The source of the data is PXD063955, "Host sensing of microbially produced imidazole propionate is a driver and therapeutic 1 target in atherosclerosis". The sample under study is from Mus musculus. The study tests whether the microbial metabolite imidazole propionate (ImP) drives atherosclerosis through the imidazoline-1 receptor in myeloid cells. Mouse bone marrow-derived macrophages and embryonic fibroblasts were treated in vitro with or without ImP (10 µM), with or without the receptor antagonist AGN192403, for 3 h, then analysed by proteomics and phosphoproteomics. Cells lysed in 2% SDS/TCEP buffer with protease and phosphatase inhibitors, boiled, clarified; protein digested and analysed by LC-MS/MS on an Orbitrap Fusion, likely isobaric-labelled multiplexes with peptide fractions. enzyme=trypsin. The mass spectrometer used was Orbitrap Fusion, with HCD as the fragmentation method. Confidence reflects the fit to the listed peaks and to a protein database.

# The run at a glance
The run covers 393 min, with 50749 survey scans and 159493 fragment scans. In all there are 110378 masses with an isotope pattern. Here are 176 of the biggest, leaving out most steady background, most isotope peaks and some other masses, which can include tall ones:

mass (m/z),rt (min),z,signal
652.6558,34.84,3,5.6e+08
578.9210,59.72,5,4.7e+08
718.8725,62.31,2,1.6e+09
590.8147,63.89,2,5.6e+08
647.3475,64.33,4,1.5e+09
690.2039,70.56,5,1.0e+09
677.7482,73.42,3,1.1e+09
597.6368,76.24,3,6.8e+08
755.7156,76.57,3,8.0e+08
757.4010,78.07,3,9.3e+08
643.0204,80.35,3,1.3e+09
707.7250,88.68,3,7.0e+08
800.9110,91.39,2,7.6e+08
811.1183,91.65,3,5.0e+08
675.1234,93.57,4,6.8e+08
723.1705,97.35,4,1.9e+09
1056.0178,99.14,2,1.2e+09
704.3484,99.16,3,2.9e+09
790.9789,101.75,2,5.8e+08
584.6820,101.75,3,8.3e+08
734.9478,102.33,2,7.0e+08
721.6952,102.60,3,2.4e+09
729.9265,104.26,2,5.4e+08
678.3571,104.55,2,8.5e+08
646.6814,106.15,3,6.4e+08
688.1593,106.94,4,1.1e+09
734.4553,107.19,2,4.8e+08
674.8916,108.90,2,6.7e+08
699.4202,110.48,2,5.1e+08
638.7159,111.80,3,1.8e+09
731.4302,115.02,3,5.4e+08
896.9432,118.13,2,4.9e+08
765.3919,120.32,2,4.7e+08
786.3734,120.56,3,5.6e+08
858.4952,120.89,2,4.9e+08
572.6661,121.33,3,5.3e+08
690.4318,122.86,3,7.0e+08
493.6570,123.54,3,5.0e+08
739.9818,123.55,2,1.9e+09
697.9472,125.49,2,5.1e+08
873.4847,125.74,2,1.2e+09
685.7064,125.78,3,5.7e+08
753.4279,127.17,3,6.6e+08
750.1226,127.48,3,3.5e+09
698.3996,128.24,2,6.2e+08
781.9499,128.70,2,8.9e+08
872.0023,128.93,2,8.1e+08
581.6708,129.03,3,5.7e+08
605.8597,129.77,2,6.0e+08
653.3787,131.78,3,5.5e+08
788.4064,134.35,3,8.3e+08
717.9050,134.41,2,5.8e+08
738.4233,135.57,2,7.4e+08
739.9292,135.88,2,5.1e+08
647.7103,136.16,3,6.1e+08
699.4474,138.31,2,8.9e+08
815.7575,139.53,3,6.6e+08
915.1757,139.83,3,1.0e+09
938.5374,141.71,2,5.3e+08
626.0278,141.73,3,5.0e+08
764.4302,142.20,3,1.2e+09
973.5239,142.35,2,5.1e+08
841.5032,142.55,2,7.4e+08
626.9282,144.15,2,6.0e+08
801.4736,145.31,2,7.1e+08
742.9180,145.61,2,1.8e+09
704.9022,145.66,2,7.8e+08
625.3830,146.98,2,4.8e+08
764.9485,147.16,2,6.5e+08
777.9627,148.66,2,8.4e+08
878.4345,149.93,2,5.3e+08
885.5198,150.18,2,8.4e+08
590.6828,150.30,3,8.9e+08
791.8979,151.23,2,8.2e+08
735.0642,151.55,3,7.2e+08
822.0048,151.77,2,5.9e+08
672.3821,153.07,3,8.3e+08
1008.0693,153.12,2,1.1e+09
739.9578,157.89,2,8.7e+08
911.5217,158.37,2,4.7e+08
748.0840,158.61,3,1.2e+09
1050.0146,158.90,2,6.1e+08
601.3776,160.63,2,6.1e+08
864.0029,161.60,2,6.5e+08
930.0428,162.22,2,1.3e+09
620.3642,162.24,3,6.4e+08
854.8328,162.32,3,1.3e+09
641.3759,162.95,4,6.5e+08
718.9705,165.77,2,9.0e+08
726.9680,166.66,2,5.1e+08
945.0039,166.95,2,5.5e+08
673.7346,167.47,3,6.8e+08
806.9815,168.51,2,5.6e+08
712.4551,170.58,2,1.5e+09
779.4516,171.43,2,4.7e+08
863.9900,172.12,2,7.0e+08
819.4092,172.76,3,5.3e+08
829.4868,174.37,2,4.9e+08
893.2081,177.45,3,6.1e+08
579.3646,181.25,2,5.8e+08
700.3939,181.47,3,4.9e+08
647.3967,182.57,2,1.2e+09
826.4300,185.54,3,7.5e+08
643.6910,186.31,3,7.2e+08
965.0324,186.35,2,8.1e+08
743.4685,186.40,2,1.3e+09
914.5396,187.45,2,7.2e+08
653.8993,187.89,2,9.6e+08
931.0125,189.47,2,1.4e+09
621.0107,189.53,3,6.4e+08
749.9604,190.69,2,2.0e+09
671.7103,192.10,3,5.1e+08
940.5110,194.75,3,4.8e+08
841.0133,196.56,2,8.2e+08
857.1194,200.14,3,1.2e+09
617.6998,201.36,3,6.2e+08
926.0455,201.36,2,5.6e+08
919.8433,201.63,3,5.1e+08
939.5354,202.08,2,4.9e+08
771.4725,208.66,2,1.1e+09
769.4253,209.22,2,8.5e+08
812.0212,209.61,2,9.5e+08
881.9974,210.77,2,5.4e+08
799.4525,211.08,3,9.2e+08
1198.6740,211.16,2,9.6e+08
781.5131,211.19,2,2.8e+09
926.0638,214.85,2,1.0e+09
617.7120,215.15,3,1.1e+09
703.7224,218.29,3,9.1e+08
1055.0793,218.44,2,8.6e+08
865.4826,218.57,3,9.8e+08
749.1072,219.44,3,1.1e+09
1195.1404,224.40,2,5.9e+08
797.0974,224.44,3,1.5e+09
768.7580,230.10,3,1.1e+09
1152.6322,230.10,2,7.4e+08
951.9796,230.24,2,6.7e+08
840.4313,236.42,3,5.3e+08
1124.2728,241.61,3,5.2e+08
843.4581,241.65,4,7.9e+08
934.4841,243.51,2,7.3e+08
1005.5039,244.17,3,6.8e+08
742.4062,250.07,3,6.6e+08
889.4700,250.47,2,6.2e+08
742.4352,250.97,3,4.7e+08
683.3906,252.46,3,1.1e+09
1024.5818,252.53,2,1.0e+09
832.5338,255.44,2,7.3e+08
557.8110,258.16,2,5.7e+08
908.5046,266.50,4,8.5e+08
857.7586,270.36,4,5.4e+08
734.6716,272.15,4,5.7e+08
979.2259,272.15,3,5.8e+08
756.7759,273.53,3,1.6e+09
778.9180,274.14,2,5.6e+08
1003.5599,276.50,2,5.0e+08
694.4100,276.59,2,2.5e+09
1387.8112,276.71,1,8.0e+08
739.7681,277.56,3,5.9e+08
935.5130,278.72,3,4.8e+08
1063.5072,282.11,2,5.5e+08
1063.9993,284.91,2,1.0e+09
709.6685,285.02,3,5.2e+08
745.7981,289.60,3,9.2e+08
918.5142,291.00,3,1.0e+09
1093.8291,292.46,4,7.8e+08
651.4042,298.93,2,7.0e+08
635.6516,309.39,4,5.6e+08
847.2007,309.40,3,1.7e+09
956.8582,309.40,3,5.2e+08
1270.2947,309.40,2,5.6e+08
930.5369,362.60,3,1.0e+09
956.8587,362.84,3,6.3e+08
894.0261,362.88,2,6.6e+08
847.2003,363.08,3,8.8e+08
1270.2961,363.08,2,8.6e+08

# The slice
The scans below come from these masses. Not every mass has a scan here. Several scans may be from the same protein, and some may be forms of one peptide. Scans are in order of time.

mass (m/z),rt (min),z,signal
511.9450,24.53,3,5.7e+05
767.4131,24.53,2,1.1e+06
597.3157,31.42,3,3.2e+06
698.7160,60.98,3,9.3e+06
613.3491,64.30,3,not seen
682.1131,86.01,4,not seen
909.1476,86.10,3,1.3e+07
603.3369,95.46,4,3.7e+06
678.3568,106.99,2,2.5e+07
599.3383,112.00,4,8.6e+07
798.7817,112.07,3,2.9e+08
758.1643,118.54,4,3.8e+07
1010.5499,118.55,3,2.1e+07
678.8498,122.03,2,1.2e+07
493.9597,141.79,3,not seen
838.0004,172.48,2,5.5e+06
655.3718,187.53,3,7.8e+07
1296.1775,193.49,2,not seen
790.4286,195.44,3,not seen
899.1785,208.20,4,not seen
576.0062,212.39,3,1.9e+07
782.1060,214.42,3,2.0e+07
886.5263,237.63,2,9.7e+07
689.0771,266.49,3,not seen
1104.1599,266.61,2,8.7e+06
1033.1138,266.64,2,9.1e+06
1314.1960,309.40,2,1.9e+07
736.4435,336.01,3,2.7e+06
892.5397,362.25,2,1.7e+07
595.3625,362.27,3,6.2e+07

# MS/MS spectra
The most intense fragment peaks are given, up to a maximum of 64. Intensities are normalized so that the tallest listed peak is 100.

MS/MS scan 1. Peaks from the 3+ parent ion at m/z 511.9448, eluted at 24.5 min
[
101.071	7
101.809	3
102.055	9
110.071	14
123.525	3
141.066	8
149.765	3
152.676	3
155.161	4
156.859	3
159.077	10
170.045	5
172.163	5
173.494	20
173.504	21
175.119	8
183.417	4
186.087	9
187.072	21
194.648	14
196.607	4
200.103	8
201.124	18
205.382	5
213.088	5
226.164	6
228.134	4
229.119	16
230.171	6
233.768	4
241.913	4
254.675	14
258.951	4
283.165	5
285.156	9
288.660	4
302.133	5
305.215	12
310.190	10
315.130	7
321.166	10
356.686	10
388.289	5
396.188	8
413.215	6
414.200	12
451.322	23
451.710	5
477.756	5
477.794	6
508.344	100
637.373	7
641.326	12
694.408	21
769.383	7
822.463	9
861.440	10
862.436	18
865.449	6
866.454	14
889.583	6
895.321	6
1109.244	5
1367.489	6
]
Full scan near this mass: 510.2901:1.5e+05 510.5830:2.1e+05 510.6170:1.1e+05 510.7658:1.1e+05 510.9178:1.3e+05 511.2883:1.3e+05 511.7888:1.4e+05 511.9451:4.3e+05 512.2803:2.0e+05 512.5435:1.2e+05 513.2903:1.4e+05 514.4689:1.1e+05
Identified fragments: 101.071 (imm. Q) | 102.055 (imm. E) | 159.077 (internal-GE-CO) | 186.087 (internal-AN) | 187.072 (internal-GE) | 200.103 (internal-QA) | 201.124 (a2) | 226.164 (y1++) | 228.134 (internal-VQ) | 229.119 (b2) | 254.675 (y2++) | 285.156 (internal-ANV) | 305.215 (intact tag) | 310.190 (y3-H2O++) | 315.130 (internal-EAN) | 396.188 (b4-H2O) | 413.215 (internal-ANVQ) | 414.200 (b4) | 451.322 (y1) | 508.344 (y2) | 641.326 (b6) | 694.408 (y4) | 769.383 (b8) | 822.463 (y6)
Proposed peptide: VEANVQAGAGEGK[TMTpro]
Estimated confidence: 99%

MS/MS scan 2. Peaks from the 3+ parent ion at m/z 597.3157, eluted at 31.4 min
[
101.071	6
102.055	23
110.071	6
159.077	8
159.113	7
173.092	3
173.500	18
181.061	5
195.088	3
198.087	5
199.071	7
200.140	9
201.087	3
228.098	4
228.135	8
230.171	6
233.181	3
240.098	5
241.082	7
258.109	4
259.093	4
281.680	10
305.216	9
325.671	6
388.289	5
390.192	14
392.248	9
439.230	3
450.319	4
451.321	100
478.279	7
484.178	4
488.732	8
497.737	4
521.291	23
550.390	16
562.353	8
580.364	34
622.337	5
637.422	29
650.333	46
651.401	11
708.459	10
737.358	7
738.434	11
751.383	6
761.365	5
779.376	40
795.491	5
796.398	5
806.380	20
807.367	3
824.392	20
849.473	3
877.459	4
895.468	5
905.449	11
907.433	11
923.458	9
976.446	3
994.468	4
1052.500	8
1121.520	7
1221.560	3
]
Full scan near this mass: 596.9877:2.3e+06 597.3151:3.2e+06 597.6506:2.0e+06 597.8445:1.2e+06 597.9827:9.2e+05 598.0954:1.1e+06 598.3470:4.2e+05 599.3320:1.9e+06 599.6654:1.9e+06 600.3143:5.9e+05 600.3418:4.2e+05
Identified fragments: 102.055 (imm. E) | 110.071 (imm. H) | 159.077 (internal-SA) | 173.092 (internal-AE-CO) | 195.088 (internal-HG) | 200.140 (a2) | 201.087 (internal-AE) | 228.135 (b2) | 281.680 (y2-H2O++) | 305.216 (intact tag) | 451.321 (y1) | 478.279 (b4) | 562.353 (y2-H2O) | 580.364 (y2) | 622.337 (b6) | 651.401 (y3) | 737.358 (b7) | 738.434 (y4) | 796.398 (a8) | 806.380 (b8-H2O) | 807.367 (b8-NH3) | 824.392 (b8) | 849.473 (y5-H2O) | 895.468 (p++) | 905.449 (b9-H2O) | 923.458 (b9) | 1052.500 (b10) | 1121.520 (b11-H2O)
Proposed peptide: NIIHGSDSVESAEK[TMTpro]
Estimated confidence: 99%
Likely interfering peptide: [TMTpro]-SEEEQSSASVK[TMTpro] [z=3] - 521.291 (b2) | 550.390 (y2) | 637.422 (y3) | 650.333 (b3) | 708.459 (y4) | 779.376 (b4) | 795.491 (y5) | 907.433 (b5) | 994.468 (b6)

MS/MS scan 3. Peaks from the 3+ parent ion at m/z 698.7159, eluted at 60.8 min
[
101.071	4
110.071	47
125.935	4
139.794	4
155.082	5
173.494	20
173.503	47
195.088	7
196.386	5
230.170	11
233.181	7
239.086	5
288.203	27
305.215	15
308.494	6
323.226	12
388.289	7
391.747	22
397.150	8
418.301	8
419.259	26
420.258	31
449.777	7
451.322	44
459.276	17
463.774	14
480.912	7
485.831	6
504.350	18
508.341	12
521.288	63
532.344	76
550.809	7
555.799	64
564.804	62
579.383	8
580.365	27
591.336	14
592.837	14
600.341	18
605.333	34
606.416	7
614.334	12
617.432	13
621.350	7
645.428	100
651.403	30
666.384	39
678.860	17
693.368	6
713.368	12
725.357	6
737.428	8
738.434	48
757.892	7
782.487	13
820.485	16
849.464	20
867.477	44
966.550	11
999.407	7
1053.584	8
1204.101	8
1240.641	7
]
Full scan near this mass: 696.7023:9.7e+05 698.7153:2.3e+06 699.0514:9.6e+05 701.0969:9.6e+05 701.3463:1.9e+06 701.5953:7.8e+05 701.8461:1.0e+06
Compared with scan 2, this peptide measures about 304.20 Da heavier. Shared peaks include that scan's y1, y2, y3 and y4. Moved by the same mass: scan 2's b2 to 532.344, b4 to 782.487.
Identified fragments: 110.071 (imm. H) | 195.088 (internal-HG) | 305.215 (intact tag) | 391.747 (b4++) | 397.150 (internal-HGSD) | 419.259 (b1) | 420.258 (b5++) | 451.322 (y1) | 463.774 (b6++) | 504.350 (a2) | 521.288 (b7++) | 532.344 (b2) | 555.799 (b8-H2O++) | 564.804 (b8++) | 580.365 (y2) | 605.333 (b9-H2O++) | 614.334 (b9++) | 617.432 (a3) | 645.428 (b3) | 651.403 (y3) | 678.860 (b10++) | 713.368 (b11-H2O++) | 725.357 (y11++) | 738.434 (y4) | 757.892 (b12++) | 782.487 (b4) | 849.464 (y5-H2O) | 867.477 (y5) | 966.550 (y6) | 1053.584 (y7)
Proposed peptide: [TMTpro]-NIIHGSDSVESAEK[TMTpro]
Estimated confidence: 99%

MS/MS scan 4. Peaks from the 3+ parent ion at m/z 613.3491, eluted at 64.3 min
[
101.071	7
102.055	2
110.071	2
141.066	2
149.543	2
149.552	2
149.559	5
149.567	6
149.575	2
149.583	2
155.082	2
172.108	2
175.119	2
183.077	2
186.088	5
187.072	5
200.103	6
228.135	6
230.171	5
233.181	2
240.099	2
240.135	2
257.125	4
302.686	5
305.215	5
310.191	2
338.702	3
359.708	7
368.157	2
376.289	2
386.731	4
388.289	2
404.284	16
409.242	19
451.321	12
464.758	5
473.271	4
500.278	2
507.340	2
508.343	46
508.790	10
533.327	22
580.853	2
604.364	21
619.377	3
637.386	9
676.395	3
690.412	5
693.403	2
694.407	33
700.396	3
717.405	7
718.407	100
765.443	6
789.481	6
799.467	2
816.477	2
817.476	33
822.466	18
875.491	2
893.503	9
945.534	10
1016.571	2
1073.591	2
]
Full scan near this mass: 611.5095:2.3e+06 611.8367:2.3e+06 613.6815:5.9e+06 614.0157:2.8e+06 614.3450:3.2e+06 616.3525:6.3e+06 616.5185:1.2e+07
Relative to scan 1, this peptide measures about 304.21 Da heavier. The peaks in common include that scan's y1, y2, y4 and y6. Moved by the same mass: scan 1's b2 to 533.327, b4 to 718.407, b6 to 945.534, b8 to 1073.591.
Identified fragments: 101.071 (imm. Q) | 102.055 (imm. E) | 172.108 (internal-QA-CO) | 186.088 (internal-AN) | 187.072 (internal-GE) | 200.103 (internal-QA) | 228.135 (internal-VQ) | 257.125 (internal-QAG) | 305.215 (intact tag) | 310.191 (y3-H2O++) | 338.702 (y4-H2O++) | 376.289 (a1) | 404.284 (b1) | 451.321 (y1) | 508.343 (y2) | 533.327 (b2) | 604.364 (b3) | 619.377 (y3-H2O) | 637.386 (y3) | 676.395 (y4-H2O) | 690.412 (a4) | 694.407 (y4) | 700.396 (b4-H2O) | 718.407 (b4) | 765.443 (y5) | 789.481 (a5) | 799.467 (b5-H2O) | 817.476 (b5) | 822.466 (y6) | 875.491 (y7-H2O) | 893.503 (y7) | 945.534 (b6) | 1016.571 (b7) | 1073.591 (b8)
Proposed peptide: [TMTpro]-VEANVQAGAGEGK[TMTpro]
Estimated confidence: 99%

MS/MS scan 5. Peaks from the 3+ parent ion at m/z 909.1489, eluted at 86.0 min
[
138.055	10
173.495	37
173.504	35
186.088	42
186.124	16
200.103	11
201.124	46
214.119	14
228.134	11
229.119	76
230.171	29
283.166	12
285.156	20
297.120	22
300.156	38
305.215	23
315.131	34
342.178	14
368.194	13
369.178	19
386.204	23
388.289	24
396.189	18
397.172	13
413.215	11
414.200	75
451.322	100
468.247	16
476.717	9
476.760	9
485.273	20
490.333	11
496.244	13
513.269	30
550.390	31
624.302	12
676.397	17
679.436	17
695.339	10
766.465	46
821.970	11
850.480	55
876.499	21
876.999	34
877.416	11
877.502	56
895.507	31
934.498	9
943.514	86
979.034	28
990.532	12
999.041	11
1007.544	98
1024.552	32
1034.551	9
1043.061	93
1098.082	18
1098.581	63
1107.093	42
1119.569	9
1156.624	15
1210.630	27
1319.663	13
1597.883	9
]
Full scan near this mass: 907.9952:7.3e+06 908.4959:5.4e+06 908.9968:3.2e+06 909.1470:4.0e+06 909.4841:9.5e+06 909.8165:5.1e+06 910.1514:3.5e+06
Compared with scan 1, the neutral mass is about 1191.61 Da heavier. Shared peaks include scan 1's b2, b4 and y1. Shifted by that mass, divided by the ion's charge: that scan's y1++ to 821.970 (y8++ here), y2++ to 850.480 (y9++ here).
Identified fragments: 186.088 (internal-AN) | 186.124 (internal-NV-CO) | 200.103 (internal-QA) | 201.124 (a2) | 214.119 (internal-NV) | 228.134 (internal-VQ) | 229.119 (b2) | 285.156 (internal-ANV) | 297.120 (internal-EAN-H2O) | 300.156 (b3) | 305.215 (intact tag) | 315.131 (internal-EAN) | 342.178 (internal-NVQ) | 386.204 (a4) | 396.189 (b4-H2O) | 397.172 (b4-NH3) | 413.215 (internal-ANVQ) | 414.200 (b4) | 451.322 (y1) | 485.273 (a5) | 490.333 (internal-GK[TMTpro]) | 496.244 (b5-NH3) | 513.269 (b5) | 550.390 (y2) | 624.302 (b6-NH3) | 676.397 (internal-GEGK[TMTpro]) | 679.436 (y3) | 695.339 (b7-NH3) | 766.465 (y4) | 821.970 (y8++) | 850.480 (y9++) | 877.502 (y5-H2O) | 895.507 (y5) | 943.514 (y11++) | 979.034 (y12++) | 1007.544 (y13++) | 1024.552 (y6) | 1034.551 (y14-NH3++) | 1043.061 (y14++) | 1098.082 (y15-H2O++) | 1098.581 (y15-NH3++) | 1107.093 (y15++) | 1156.624 (y16++) | 1210.630 (y7)
Proposed peptide: VEANVQAGAGEGK[TMTpro]WEESEVK[TMTpro]
Estimated confidence: 99%

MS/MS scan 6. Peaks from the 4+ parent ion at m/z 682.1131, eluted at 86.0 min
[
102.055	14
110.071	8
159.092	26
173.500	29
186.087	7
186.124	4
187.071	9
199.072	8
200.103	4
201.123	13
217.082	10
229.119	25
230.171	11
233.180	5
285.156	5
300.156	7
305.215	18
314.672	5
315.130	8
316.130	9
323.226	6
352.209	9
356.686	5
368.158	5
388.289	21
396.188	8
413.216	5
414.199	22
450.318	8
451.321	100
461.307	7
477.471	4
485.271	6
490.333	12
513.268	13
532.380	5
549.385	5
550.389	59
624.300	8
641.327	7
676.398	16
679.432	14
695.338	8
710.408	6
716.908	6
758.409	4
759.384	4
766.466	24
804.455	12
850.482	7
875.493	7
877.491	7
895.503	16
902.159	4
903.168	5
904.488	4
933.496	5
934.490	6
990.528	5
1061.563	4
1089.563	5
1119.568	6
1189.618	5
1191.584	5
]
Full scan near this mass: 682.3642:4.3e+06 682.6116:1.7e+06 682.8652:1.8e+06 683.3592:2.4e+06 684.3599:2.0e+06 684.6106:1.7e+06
The same neutral mass as scan 5, at another charge and at about the same time. Shared peaks include that scan's b4, b5, y1, y2, y3, y4, y5 and y9++.
Identified fragments: 102.055 (imm. E) | 159.092 (imm. W) | 186.087 (internal-AN) | 187.071 (internal-GE) | 199.072 (internal-ES-H2O) | 200.103 (internal-QA) | 201.123 (a2) | 217.082 (internal-ES) | 229.119 (b2) | 285.156 (internal-ANV) | 300.156 (b3) | 305.215 (intact tag) | 315.130 (internal-EAN) | 316.130 (internal-WE) | 396.188 (b4-H2O) | 413.216 (internal-ANVQ) | 414.199 (b4) | 451.321 (y1) | 485.271 (a5) | 490.333 (internal-GK[TMTpro]) | 513.268 (b5) | 532.380 (y2-H2O) | 550.389 (y2) | 624.300 (b6-NH3) | 641.327 (b6) | 676.398 (internal-GEGK[TMTpro]) | 679.432 (y3) | 695.338 (b7-NH3) | 758.409 (b13++) | 766.466 (y4) | 850.482 (y9++) | 877.491 (y5-H2O) | 895.503 (y5)
Proposed peptide: VEANVQAGAGEGK[TMTpro]WEESEVK[TMTpro]
Estimated confidence: 99%

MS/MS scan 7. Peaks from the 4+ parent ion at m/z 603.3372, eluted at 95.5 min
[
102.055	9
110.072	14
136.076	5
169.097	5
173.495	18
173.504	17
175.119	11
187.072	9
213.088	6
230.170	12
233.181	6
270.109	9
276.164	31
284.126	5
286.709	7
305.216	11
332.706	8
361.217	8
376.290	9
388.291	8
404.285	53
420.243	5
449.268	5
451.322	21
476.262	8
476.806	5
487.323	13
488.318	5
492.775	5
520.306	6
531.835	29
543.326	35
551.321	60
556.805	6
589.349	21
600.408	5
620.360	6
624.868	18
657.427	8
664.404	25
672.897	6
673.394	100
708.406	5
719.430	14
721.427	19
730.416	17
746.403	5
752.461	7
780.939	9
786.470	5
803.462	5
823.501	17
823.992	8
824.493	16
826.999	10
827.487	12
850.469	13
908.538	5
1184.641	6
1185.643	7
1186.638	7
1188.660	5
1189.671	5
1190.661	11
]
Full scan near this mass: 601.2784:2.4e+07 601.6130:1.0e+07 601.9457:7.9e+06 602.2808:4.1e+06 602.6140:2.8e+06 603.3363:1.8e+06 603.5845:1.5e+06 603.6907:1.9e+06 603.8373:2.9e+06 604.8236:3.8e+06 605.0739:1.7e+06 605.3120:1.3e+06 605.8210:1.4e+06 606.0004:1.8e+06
Identified fragments: 102.055 (imm. E) | 169.097 (internal-PA) | 175.119 (y1) | 187.072 (internal-GE) | 284.126 (internal-PAD) | 305.216 (intact tag) | 376.290 (a1) | 404.285 (b1) | 449.268 (y10+++) | 487.323 (b2-CH4SO) | 488.318 (y6++) | 531.835 (y7++) | 543.326 (y5) | 551.321 (b2) | 589.349 (y8++) | 600.408 (b3-CH4SO) | 624.868 (y9++) | 657.427 (b4-CH4SO) | 664.404 (b3) | 673.394 (y10++) | 721.427 (b4) | 730.416 (y11++) | 780.939 (y12++) | 786.470 (b5-CH4SO) | 803.462 (internal-PADSK[TMTpro]) | 850.469 (b5)
Proposed peptide: [TMTpro]-VM[Oxidation]LGETNPADSK[TMTpro]PGTIR
Estimated confidence: 99%

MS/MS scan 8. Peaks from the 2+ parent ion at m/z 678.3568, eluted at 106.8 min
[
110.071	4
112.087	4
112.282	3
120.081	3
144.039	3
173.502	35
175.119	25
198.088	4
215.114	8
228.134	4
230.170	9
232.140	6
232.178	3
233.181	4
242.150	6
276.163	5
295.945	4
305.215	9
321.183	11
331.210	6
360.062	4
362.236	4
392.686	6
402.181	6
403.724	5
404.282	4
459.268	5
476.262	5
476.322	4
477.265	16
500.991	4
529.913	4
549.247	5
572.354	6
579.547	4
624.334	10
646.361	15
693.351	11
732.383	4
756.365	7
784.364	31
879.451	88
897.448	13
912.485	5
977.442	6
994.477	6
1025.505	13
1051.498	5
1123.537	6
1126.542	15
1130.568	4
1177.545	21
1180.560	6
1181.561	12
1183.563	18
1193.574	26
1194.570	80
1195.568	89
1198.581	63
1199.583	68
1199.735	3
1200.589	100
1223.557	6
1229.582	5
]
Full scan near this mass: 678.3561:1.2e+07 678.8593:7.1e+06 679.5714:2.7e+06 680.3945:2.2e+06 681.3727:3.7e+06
Identified fragments: 112.087 (imm. R-NH3) | 120.081 (imm. F) | 175.119 (y1) | 215.114 (y2-NH3) | 232.140 (y2) | 305.215 (intact tag) | 331.210 (y3) | 362.236 (b1) | 402.181 (internal-C[Carbamidomethyl]IQ) | 459.268 (y4) | 477.265 (b2) | 549.247 (internal-FC[Carbamidomethyl]IQ) | 572.354 (y5) | 624.334 (b3) | 732.383 (y6) | 756.365 (a4) | 784.364 (b4) | 879.451 (y7) | 897.448 (b5) | 994.477 (y8) | 1025.505 (b6)
Proposed peptide: [TMTpro]-GDFC[Carbamidomethyl]IQVGR
Estimated confidence: 99%

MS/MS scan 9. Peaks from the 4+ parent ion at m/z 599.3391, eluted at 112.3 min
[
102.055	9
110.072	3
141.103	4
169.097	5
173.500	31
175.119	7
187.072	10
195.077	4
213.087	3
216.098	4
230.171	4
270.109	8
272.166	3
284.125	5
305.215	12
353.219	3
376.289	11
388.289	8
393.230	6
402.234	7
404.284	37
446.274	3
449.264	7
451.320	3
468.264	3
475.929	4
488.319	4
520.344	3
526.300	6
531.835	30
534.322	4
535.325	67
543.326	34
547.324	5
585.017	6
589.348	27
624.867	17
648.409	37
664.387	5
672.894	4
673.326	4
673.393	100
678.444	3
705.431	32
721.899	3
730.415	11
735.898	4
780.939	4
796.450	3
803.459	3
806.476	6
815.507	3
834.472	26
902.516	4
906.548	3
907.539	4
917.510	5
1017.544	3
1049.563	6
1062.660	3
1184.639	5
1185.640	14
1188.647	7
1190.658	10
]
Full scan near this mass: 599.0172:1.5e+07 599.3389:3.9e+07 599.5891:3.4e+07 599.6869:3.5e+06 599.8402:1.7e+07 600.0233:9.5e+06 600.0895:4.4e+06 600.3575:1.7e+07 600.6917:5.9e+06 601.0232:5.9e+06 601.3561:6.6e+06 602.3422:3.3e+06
Compared with scan 7, this peptide measures about 15.99 Da lighter. Recurring here: scan 7's y6++, y7++, y8++, y9++, y10++, y10+++, y11++ and y12++. Shifted by that mass: that scan's b2 to 535.325, b3 to 648.409, b4 to 705.431, b5 to 834.472.
Identified fragments: 102.055 (imm. E) | 141.103 (internal-PA-CO) | 169.097 (internal-PA) | 175.119 (y1) | 187.072 (internal-GE) | 216.098 (internal-TN) | 272.166 (y5++) | 284.125 (internal-PAD) | 305.215 (intact tag) | 376.289 (a1) | 393.230 (y8+++) | 404.284 (b1) | 446.274 (y4) | 449.264 (y10+++) | 488.319 (y6++) | 520.344 (internal-SK[TMTpro]) | 526.300 (y5-NH3) | 531.835 (y7++) | 535.325 (b2) | 543.326 (y5) | 589.348 (y8++) | 624.867 (y9++) | 648.409 (b3) | 664.387 (y10-H2O++) | 673.393 (y10++) | 705.431 (b4) | 721.899 (y11-NH3++) | 730.415 (y11++) | 780.939 (y12++) | 803.459 (internal-PADSK[TMTpro]) | 806.476 (a5) | 834.472 (b5) | 917.510 (b6-H2O) | 1049.563 (b7) | 1062.660 (y7)
Proposed peptide: [TMTpro]-VMLGETNPADSK[TMTpro]PGTIR
Estimated confidence: 99%

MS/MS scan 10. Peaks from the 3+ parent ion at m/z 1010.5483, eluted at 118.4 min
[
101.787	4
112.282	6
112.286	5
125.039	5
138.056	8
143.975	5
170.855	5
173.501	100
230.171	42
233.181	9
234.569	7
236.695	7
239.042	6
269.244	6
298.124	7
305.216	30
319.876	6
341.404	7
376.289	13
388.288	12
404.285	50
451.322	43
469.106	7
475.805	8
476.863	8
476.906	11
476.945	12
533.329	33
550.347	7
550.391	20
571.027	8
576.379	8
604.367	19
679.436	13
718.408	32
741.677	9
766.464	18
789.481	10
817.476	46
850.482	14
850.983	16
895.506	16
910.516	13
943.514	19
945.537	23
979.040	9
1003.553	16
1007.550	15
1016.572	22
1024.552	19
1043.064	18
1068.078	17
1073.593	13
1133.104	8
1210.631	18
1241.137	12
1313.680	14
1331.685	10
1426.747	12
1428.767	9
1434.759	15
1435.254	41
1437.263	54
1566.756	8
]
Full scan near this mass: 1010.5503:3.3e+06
Compared with scan 5, this peptide measures about 304.20 Da heavier. The peaks in common include scan 5's y5, y6, y7, y9++, y11++, y12++, y13++ and y14++. Moved by the same mass: scan 5's b2 to 533.329, b3 to 604.367, b4 to 718.408, b5 to 817.476.
Identified fragments: 305.216 (intact tag) | 376.289 (a1) | 404.285 (b1) | 451.322 (y1) | 533.329 (b2) | 550.391 (y2) | 604.367 (b3) | 679.436 (y3) | 718.408 (b4) | 766.464 (y4) | 789.481 (a5) | 817.476 (b5) | 850.482 (y9++) | 850.983 (y9++ isotope) | 895.506 (y5) | 910.516 (b13++) | 943.514 (y11++) | 945.537 (b6) | 979.040 (y12++) | 1003.553 (b14++) | 1007.550 (y13++) | 1016.572 (b7) | 1024.552 (y6) | 1043.064 (y14++) | 1068.078 (b15++) | 1073.593 (b8) | 1210.631 (y7) | 1313.680 (y19++)
Proposed peptide: [TMTpro]-VEANVQAGAGEGK[TMTpro]WEESEVK[TMTpro]
Estimated confidence: 99%

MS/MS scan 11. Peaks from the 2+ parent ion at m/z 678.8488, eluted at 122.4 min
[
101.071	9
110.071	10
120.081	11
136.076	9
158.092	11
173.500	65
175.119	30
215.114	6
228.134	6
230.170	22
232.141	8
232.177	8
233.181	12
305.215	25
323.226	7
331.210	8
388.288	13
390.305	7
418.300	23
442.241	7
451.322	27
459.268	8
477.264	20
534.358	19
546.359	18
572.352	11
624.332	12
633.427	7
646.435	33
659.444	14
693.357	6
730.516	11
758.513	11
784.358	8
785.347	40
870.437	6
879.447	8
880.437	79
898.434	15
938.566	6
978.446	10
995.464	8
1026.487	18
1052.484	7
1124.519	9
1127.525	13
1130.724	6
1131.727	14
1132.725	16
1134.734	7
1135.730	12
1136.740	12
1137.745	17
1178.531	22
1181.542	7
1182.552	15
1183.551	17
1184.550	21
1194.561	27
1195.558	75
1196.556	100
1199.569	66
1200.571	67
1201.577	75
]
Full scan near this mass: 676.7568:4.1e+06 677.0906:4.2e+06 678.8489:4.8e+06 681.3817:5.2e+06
Identified fragments: no ion series assigned
Proposed peptide: unknown

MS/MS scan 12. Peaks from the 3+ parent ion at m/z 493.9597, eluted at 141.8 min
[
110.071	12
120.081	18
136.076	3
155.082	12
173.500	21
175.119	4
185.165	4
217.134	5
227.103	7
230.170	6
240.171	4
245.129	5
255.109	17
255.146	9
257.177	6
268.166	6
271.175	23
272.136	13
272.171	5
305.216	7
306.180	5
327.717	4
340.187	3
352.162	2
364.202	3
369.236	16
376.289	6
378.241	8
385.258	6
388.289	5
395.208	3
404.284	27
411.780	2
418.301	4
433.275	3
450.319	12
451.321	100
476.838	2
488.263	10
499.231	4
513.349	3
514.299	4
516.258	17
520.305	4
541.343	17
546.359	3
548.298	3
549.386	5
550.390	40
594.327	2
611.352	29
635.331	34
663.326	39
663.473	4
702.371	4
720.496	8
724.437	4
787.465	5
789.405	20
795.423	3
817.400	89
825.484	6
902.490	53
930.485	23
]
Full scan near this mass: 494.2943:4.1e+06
Identified fragments: 120.081 (imm. F) | 155.082 (internal-PG) | 217.134 (internal-PF-CO) | 245.129 (internal-PF) | 255.109 (b2-NH3) | 268.166 (internal-PGL) | 272.136 (b2) | 305.216 (intact tag) | 352.162 (b3-NH3) | 451.321 (y1) | 488.263 (a4) | 499.231 (b4-NH3) | 516.258 (b4) | 548.298 (internal-RPFF) | 550.390 (y2) | 635.331 (a5) | 663.326 (b5) | 663.473 (y3) | 720.496 (y4) | 789.405 (a7) | 817.400 (b7) | 902.490 (a8) | 930.485 (b8)
Proposed peptide: DRPFFPGLVK[TMTpro]
Estimated confidence: 99%

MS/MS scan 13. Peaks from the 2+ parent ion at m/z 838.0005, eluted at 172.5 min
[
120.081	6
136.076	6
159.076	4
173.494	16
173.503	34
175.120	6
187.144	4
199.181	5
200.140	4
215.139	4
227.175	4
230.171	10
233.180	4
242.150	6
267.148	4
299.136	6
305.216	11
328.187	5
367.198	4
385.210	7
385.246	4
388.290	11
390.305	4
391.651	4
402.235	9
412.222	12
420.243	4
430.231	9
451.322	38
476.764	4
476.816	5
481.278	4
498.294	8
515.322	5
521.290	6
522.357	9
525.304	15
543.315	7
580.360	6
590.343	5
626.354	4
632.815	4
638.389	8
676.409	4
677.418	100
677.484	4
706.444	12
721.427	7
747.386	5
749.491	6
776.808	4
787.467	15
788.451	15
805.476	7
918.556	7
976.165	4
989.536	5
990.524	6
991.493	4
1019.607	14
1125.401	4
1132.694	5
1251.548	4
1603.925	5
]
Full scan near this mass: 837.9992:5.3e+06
Identified fragments: 159.076 (b2) | 187.144 (internal-LT-CO) | 199.181 (internal-LL-CO) | 215.139 (internal-LT) | 227.175 (internal-LL) | 242.150 (internal-LQ) | 299.136 (b4-H2O) | 305.216 (intact tag) | 385.246 (internal-TGLL) | 402.235 (a5) | 412.222 (b5-H2O) | 430.231 (b5) | 451.322 (y1) | 515.322 (a6) | 525.304 (b6-H2O) | 543.315 (b6) | 580.360 (y2) | 638.389 (b7-H2O) | 677.418 (y3) | 787.467 (y4-H2O) | 788.451 (y4-NH3) | 805.476 (y4) | 918.556 (y5) | 1019.607 (y6) | 1132.694 (y7)
Proposed peptide: TGTGLLLTLQPEK[TMTpro]
Estimated confidence: 99%

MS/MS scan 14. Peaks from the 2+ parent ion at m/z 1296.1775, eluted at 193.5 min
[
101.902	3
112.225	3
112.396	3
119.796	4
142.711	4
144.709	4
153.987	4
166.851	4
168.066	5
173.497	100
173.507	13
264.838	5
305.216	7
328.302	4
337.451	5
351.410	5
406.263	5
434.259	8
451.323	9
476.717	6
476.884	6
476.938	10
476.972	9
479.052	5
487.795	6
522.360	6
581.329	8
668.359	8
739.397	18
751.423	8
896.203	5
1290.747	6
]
Identified fragments: 305.216 (intact tag) | 406.263 (a1) | 434.259 (b1) | 451.323 (y1) | 522.360 (y2) | 581.329 (b2) | 668.359 (b3) | 739.397 (b4) | 751.423 (y5)
Proposed peptide: [TMTpro]-EFSAPSTPTGTLEFAGGDAK[TMTpro]
Estimated confidence: 90%

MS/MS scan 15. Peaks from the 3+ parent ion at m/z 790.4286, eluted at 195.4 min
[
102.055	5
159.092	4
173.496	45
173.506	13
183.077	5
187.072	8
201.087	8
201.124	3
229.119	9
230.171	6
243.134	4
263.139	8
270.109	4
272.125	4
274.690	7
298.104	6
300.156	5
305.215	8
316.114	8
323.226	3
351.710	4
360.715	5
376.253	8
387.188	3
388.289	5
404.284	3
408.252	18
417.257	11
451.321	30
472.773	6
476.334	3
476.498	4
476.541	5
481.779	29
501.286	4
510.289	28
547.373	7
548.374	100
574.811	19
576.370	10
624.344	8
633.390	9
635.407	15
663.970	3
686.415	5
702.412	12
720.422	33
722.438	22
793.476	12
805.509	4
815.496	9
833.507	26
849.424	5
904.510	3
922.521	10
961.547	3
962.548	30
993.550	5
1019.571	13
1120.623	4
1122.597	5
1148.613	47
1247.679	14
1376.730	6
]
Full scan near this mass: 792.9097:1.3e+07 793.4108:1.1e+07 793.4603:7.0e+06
Identified fragments: 102.055 (imm. E) | 183.077 (internal-EA-H2O) | 187.072 (internal-EG) | 201.087 (internal-EA) | 201.124 (internal-SL) | 229.119 (internal-EV) | 243.134 (internal-LE) | 272.125 (internal-AEA) | 274.690 (y2++) | 298.104 (internal-EGE-H2O) | 300.156 (internal-LEG) | 305.215 (intact tag) | 316.114 (internal-EGE) | 376.253 (b1) | 387.188 (internal-GSLE) | 451.321 (y1) | 548.374 (y2) | 576.370 (b3) | 633.390 (b4) | 635.407 (y3) | 702.412 (b5-H2O) | 720.422 (b5) | 722.438 (y4) | 793.476 (y5) | 805.509 (a6) | 815.496 (b6-H2O) | 833.507 (b6) | 904.510 (y6-H2O) | 922.521 (y6) | 962.548 (b7) | 993.550 (y7) | 1019.571 (b8) | 1120.623 (a9) | 1122.597 (y8) | 1148.613 (b9) | 1247.679 (b10) | 1376.730 (b11)
Proposed peptide: [TMTpro]-ASLGSLEGEVEAEASSPK[TMTpro]
Estimated confidence: 99%

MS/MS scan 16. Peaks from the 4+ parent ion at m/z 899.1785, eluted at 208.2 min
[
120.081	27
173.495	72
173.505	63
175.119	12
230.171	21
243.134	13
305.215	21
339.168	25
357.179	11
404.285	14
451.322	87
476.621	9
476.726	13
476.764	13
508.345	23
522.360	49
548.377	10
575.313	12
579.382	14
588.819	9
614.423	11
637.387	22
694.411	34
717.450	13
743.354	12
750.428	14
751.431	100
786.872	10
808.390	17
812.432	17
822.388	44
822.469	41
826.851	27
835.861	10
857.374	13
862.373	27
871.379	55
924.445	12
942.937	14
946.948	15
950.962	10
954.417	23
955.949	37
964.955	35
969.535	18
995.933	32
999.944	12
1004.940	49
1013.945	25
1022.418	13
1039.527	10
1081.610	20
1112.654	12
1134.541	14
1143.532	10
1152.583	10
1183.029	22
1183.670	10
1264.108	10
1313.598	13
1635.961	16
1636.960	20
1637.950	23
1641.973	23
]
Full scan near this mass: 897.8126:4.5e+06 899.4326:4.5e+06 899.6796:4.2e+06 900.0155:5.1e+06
Identified fragments: 120.081 (imm. F) | 243.134 (internal-LE) | 305.215 (intact tag) | 357.179 (internal-APST) | 451.322 (y1) | 476.764 (y7-NH3++) | 522.360 (y2) | 575.313 (b3-H3PO4) | 637.387 (y3) | 694.411 (y4) | 743.354 (b10-H3PO4++) | 751.431 (y5) | 786.872 (b11-H3PO4++) | 822.388 (b12-H3PO4++) | 822.469 (y6) | 826.851 (b11-H2O++) | 835.861 (b11++) | 862.373 (b12-H2O++) | 871.379 (b12++) | 924.445 (b6-H3PO4) | 954.417 (b14-H2O++) | 964.955 (b15-H3PO4++) | 969.535 (y7) | 1004.940 (b15-H2O++) | 1013.945 (b15++) | 1022.418 (b6) | 1183.029 (b19-H2O++) | 1264.108 (b21-H3PO4++)
Proposed peptide: [TMTpro]-SNS[Phospho]FSDEREFSAPSTPTGTLEFAGGDAK[TMTpro]
Estimated confidence: 45%
Other candidates: [TMTpro]-S[Phospho]NSFSDEREFSAPSTPTGTLEFAGGDAK[TMTpro], 35%; [TMTpro]-SNSFS[Phospho]DEREFSAPSTPTGTLEFAGGDAK[TMTpro], 5%

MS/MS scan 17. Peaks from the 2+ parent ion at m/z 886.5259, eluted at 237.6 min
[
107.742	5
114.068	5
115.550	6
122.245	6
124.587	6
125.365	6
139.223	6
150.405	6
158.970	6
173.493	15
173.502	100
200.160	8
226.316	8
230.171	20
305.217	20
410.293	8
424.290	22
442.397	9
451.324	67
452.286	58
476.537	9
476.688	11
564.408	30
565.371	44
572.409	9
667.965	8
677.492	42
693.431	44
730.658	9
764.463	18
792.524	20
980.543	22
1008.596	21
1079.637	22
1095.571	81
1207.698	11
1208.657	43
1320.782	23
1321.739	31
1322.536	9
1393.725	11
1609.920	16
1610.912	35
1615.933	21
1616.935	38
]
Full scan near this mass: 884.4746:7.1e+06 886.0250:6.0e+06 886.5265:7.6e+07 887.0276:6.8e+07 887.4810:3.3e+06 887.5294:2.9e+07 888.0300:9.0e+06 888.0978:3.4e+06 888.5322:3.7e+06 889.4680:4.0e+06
Identified fragments: 305.217 (intact tag) | 424.290 (a1) | 451.324 (y1) | 452.286 (b1) | 564.408 (y2) | 565.371 (b2) | 677.492 (y3) | 693.431 (b3) | 764.463 (b4) | 792.524 (y4) | 980.543 (b6) | 1008.596 (y6) | 1079.637 (y7) | 1095.571 (b7) | 1207.698 (y8) | 1208.657 (b8) | 1320.782 (y9) | 1321.739 (b9)
Proposed peptide: [TMTpro]-FLQASEDLLK[TMTpro]
Estimated confidence: 99%

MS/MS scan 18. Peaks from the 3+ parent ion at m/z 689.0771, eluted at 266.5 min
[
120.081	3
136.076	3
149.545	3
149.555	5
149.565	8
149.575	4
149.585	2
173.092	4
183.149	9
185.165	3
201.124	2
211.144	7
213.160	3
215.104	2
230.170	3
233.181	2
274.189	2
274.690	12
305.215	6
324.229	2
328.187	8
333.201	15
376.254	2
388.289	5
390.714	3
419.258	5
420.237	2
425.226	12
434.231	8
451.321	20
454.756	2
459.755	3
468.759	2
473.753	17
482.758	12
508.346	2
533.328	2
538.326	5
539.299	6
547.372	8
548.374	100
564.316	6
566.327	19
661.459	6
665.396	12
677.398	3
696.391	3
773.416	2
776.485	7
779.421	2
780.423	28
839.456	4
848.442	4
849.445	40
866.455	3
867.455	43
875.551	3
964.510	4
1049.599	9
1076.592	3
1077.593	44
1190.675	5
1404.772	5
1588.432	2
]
Identified fragments: 120.081 (imm. F) | 183.149 (internal-PI-CO) | 185.165 (internal-IV-CO) | 211.144 (internal-PI) | 213.160 (internal-IV) | 215.104 (internal-VD) | 274.690 (y2++) | 305.215 (intact tag) | 324.229 (internal-PII) | 328.187 (internal-IVD) | 419.258 (b1) | 451.321 (y1) | 538.326 (internal-PIIVD) | 548.374 (y2) | 566.327 (b2) | 661.459 (y3) | 665.396 (b3) | 776.485 (y4) | 780.423 (b4) | 839.456 (a5) | 849.445 (b5-H2O) | 867.455 (b5) | 875.551 (y5) | 964.510 (b6) | 1049.599 (a7) | 1077.593 (b7) | 1190.675 (b8) | 1404.772 (b10)
Proposed peptide: [TMTpro]-NFVDSPIIVDIPK[TMTpro]
Estimated confidence: 99%

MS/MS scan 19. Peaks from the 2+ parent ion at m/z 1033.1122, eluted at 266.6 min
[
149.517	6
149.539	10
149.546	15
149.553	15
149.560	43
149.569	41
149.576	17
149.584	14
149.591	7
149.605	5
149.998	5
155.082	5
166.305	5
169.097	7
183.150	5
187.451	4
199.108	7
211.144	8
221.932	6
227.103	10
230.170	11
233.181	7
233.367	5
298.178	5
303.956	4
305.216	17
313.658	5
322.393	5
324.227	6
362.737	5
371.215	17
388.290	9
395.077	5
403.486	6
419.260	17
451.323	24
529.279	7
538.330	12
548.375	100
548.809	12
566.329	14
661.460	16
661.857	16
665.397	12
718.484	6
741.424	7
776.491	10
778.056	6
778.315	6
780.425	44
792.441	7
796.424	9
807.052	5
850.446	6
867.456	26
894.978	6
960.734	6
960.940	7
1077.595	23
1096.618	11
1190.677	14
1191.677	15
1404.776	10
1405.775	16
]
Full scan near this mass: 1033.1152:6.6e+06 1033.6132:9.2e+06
The same neutral mass as scan 18, in a different charge state and at about the same time. Shared peaks include scan 18's b5, b7, b8, b10, y1, y2, y3 and y4.
Identified fragments: 298.178 (internal-SPI) | 305.216 (intact tag) | 324.227 (internal-PII) | 419.260 (b1) | 451.323 (y1) | 538.330 (a2) | 548.375 (y2) | 566.329 (b2) | 661.460 (y3) | 665.397 (b3) | 776.491 (y4) | 780.425 (b4) | 867.456 (b5) | 1077.595 (b7) | 1190.677 (b8) | 1191.677 (b8 isotope) | 1404.776 (b10) | 1405.775 (b10 isotope)
Proposed peptide: [TMTpro]-NFVDSPIIVDIPK[TMTpro]
Estimated confidence: 99%

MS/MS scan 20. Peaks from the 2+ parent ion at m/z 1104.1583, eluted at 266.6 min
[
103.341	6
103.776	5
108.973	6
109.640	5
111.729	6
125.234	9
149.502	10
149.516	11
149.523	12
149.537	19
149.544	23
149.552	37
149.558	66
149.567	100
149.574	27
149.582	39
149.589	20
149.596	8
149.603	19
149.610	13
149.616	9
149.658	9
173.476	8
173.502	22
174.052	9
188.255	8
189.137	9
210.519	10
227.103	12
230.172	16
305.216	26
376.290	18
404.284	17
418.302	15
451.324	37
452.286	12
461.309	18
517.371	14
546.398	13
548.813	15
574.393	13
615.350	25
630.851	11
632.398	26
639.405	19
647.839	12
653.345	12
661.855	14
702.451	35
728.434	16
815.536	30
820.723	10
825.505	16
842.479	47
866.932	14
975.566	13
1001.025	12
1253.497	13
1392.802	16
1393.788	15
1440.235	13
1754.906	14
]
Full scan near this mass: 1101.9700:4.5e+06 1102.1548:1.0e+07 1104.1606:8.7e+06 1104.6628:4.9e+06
Identified fragments: 305.216 (intact tag) | 376.290 (a1) | 404.284 (b1) | 451.324 (y1) | 461.309 (b2) | 546.398 (a3) | 574.393 (b3) | 639.405 (y3) | 702.451 (b4) | 815.536 (b5) | 825.505 (y5) | 1392.802 (y10)
Proposed peptide: [TMTpro]-VGIQLPEVELSVSTK[TMTpro]
Estimated confidence: 99%

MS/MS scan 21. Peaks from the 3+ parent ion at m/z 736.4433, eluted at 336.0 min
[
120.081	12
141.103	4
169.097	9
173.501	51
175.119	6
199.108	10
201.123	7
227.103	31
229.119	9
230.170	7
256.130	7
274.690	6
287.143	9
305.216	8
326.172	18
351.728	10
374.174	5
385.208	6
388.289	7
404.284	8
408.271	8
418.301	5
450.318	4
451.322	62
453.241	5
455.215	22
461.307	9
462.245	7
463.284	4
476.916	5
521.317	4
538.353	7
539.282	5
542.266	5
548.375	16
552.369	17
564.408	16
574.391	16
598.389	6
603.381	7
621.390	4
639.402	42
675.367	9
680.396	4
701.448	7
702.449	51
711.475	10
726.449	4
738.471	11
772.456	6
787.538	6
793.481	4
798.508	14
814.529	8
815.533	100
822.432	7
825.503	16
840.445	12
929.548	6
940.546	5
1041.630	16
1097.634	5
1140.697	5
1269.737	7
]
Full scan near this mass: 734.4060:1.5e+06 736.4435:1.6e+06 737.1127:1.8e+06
Same neutral mass as scan 20, in a different charge state, but 69 min later. Recurring here: that scan's b1, b2, b3, b4, b5, y1, y3 and y5.
Identified fragments: 199.108 (internal-PE-CO) | 201.123 (internal-LS) | 227.103 (internal-PE) | 229.119 (internal-EV) | 305.216 (intact tag) | 326.172 (internal-PEV) | 404.284 (b1) | 451.322 (y1) | 455.215 (internal-PEVE) | 461.307 (b2) | 552.369 (y2) | 574.391 (b3) | 621.390 (y3-H2O) | 639.402 (y3) | 702.449 (b4) | 738.471 (y4) | 787.538 (a5) | 798.508 (b5-NH3) | 815.533 (b5) | 825.503 (y5) | 1041.630 (b7) | 1140.697 (b8) | 1269.737 (b9)
Proposed peptide: [TMTpro]-VGIQLPEVELSVSTK[TMTpro]
Estimated confidence: 99%

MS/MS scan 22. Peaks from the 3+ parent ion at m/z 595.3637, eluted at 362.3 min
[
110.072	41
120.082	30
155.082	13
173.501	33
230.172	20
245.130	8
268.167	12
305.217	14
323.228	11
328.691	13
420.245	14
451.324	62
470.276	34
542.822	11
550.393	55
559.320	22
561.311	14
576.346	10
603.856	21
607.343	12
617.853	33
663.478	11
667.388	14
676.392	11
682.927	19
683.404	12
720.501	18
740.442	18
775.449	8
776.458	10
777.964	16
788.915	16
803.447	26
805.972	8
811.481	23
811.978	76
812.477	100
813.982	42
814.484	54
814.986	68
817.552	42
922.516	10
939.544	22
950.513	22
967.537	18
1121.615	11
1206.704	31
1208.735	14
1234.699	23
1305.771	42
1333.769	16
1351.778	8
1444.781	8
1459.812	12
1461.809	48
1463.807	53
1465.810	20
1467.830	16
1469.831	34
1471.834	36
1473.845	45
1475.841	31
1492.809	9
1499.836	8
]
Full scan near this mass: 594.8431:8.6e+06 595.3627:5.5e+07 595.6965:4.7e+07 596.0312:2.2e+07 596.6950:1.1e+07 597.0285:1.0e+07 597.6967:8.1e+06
Against scan 12, this peptide measures about 304.21 Da heavier. The peaks in common include scan 12's y1, y2, y3 and y4. Shifted by that mass: that scan's b2 to 576.346, b5 to 967.537, b7 to 1121.615, b8 to 1234.699.
Identified fragments: 120.082 (imm. F) | 268.167 (internal-PGL) | 305.217 (intact tag) | 328.691 (b3-NH3++) | 420.245 (b1) | 451.324 (y1) | 550.393 (y2) | 559.320 (b2-NH3) | 561.311 (b7++) | 576.346 (b2) | 617.853 (b8++) | 663.478 (y3) | 667.388 (b9++) | 682.927 (y9++) | 720.501 (y4) | 803.447 (b4-NH3) | 817.552 (y5) | 939.544 (a5) | 950.513 (b5-NH3) | 967.537 (b5) | 1121.615 (b7) | 1206.704 (a8) | 1208.735 (y8) | 1234.699 (b8) | 1305.771 (a9) | 1333.769 (b9)
Proposed peptide: [TMTpro]-DRPFFPGLVK[TMTpro]
Estimated confidence: 99%

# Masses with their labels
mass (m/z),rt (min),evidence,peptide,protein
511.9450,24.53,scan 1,VEANVQAGAGEGK[TMTpro],Ahnak
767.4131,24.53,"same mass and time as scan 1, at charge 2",VEANVQAGAGEGK[TMTpro],Ahnak
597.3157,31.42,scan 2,NIIHGSDSVESAEK[TMTpro],Nme2
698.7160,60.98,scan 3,[TMTpro]-NIIHGSDSVESAEK[TMTpro],Nme2
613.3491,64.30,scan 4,[TMTpro]-VEANVQAGAGEGK[TMTpro],Ahnak
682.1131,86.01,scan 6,VEANVQAGAGEGK[TMTpro]WEESEVK[TMTpro],Ahnak
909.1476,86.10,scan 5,VEANVQAGAGEGK[TMTpro]WEESEVK[TMTpro],Ahnak
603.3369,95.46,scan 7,[TMTpro]-VM[Oxidation]LGETNPADSK[TMTpro]PGTIR,Nme2 (or a close relative)
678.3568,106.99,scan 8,[TMTpro]-GDFC[Carbamidomethyl]IQVGR,Nme2 (or a close relative)
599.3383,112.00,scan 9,[TMTpro]-VMLGETNPADSK[TMTpro]PGTIR,Nme2 (or a close relative)
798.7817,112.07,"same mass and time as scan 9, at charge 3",[TMTpro]-VMLGETNPADSK[TMTpro]PGTIR,Nme2 (or a close relative)
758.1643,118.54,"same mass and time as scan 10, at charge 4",[TMTpro]-VEANVQAGAGEGK[TMTpro]WEESEVK[TMTpro],Ahnak
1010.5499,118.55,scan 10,[TMTpro]-VEANVQAGAGEGK[TMTpro]WEESEVK[TMTpro],Ahnak
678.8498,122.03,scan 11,no label,-
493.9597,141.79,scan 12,DRPFFPGLVK[TMTpro],Nme2
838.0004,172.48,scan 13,TGTGLLLTLQPEK[TMTpro],Gba1
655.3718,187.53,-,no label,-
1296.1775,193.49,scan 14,[TMTpro]-EFSAPSTPTGTLEFAGGDAK[TMTpro],Ahnak
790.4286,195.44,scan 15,[TMTpro]-ASLGSLEGEVEAEASSPK[TMTpro],Ahnak
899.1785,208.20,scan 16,[TMTpro]-SNS[Phospho]FSDEREFSAPSTPTGTLEFAGGDAK[TMTpro] (site uncertain),Ahnak
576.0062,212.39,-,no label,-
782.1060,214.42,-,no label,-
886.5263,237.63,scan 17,[TMTpro]-FLQASEDLLK[TMTpro],a variant or close relative of Nme2
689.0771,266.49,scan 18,[TMTpro]-NFVDSPIIVDIPK[TMTpro],Gba1
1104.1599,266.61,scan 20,[TMTpro]-VGIQLPEVELSVSTK[TMTpro],Ahnak
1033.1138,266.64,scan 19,[TMTpro]-NFVDSPIIVDIPK[TMTpro],Gba1
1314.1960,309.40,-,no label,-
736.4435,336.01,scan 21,[TMTpro]-VGIQLPEVELSVSTK[TMTpro],Ahnak
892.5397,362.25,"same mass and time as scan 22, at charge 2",[TMTpro]-DRPFFPGLVK[TMTpro],Nme2
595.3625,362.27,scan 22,[TMTpro]-DRPFFPGLVK[TMTpro],Nme2

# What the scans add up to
- Scans 1, 4, 5, 6, 10, 14, 15, 16, 20 and 21: 6 peptides of AHNAK nucleoprotein (Ahnak, E9Q616). These scans cover residues 5460-5479, 5521-5538, 5553-5580 and 5640-5654 of its 5656 residues.
- Scans 2, 3, 7, 8, 9, 12, 17 and 22: 5 peptides of Nucleoside diphosphate kinase B (Nme2, Q01768) or of its close relatives.
- Scans 13, 18 and 19: 2 peptides of Lysosomal acid glucosylceramidase (Gba1, P17439). These scans cover residues 80-92 and 414-426 of its 515 residues.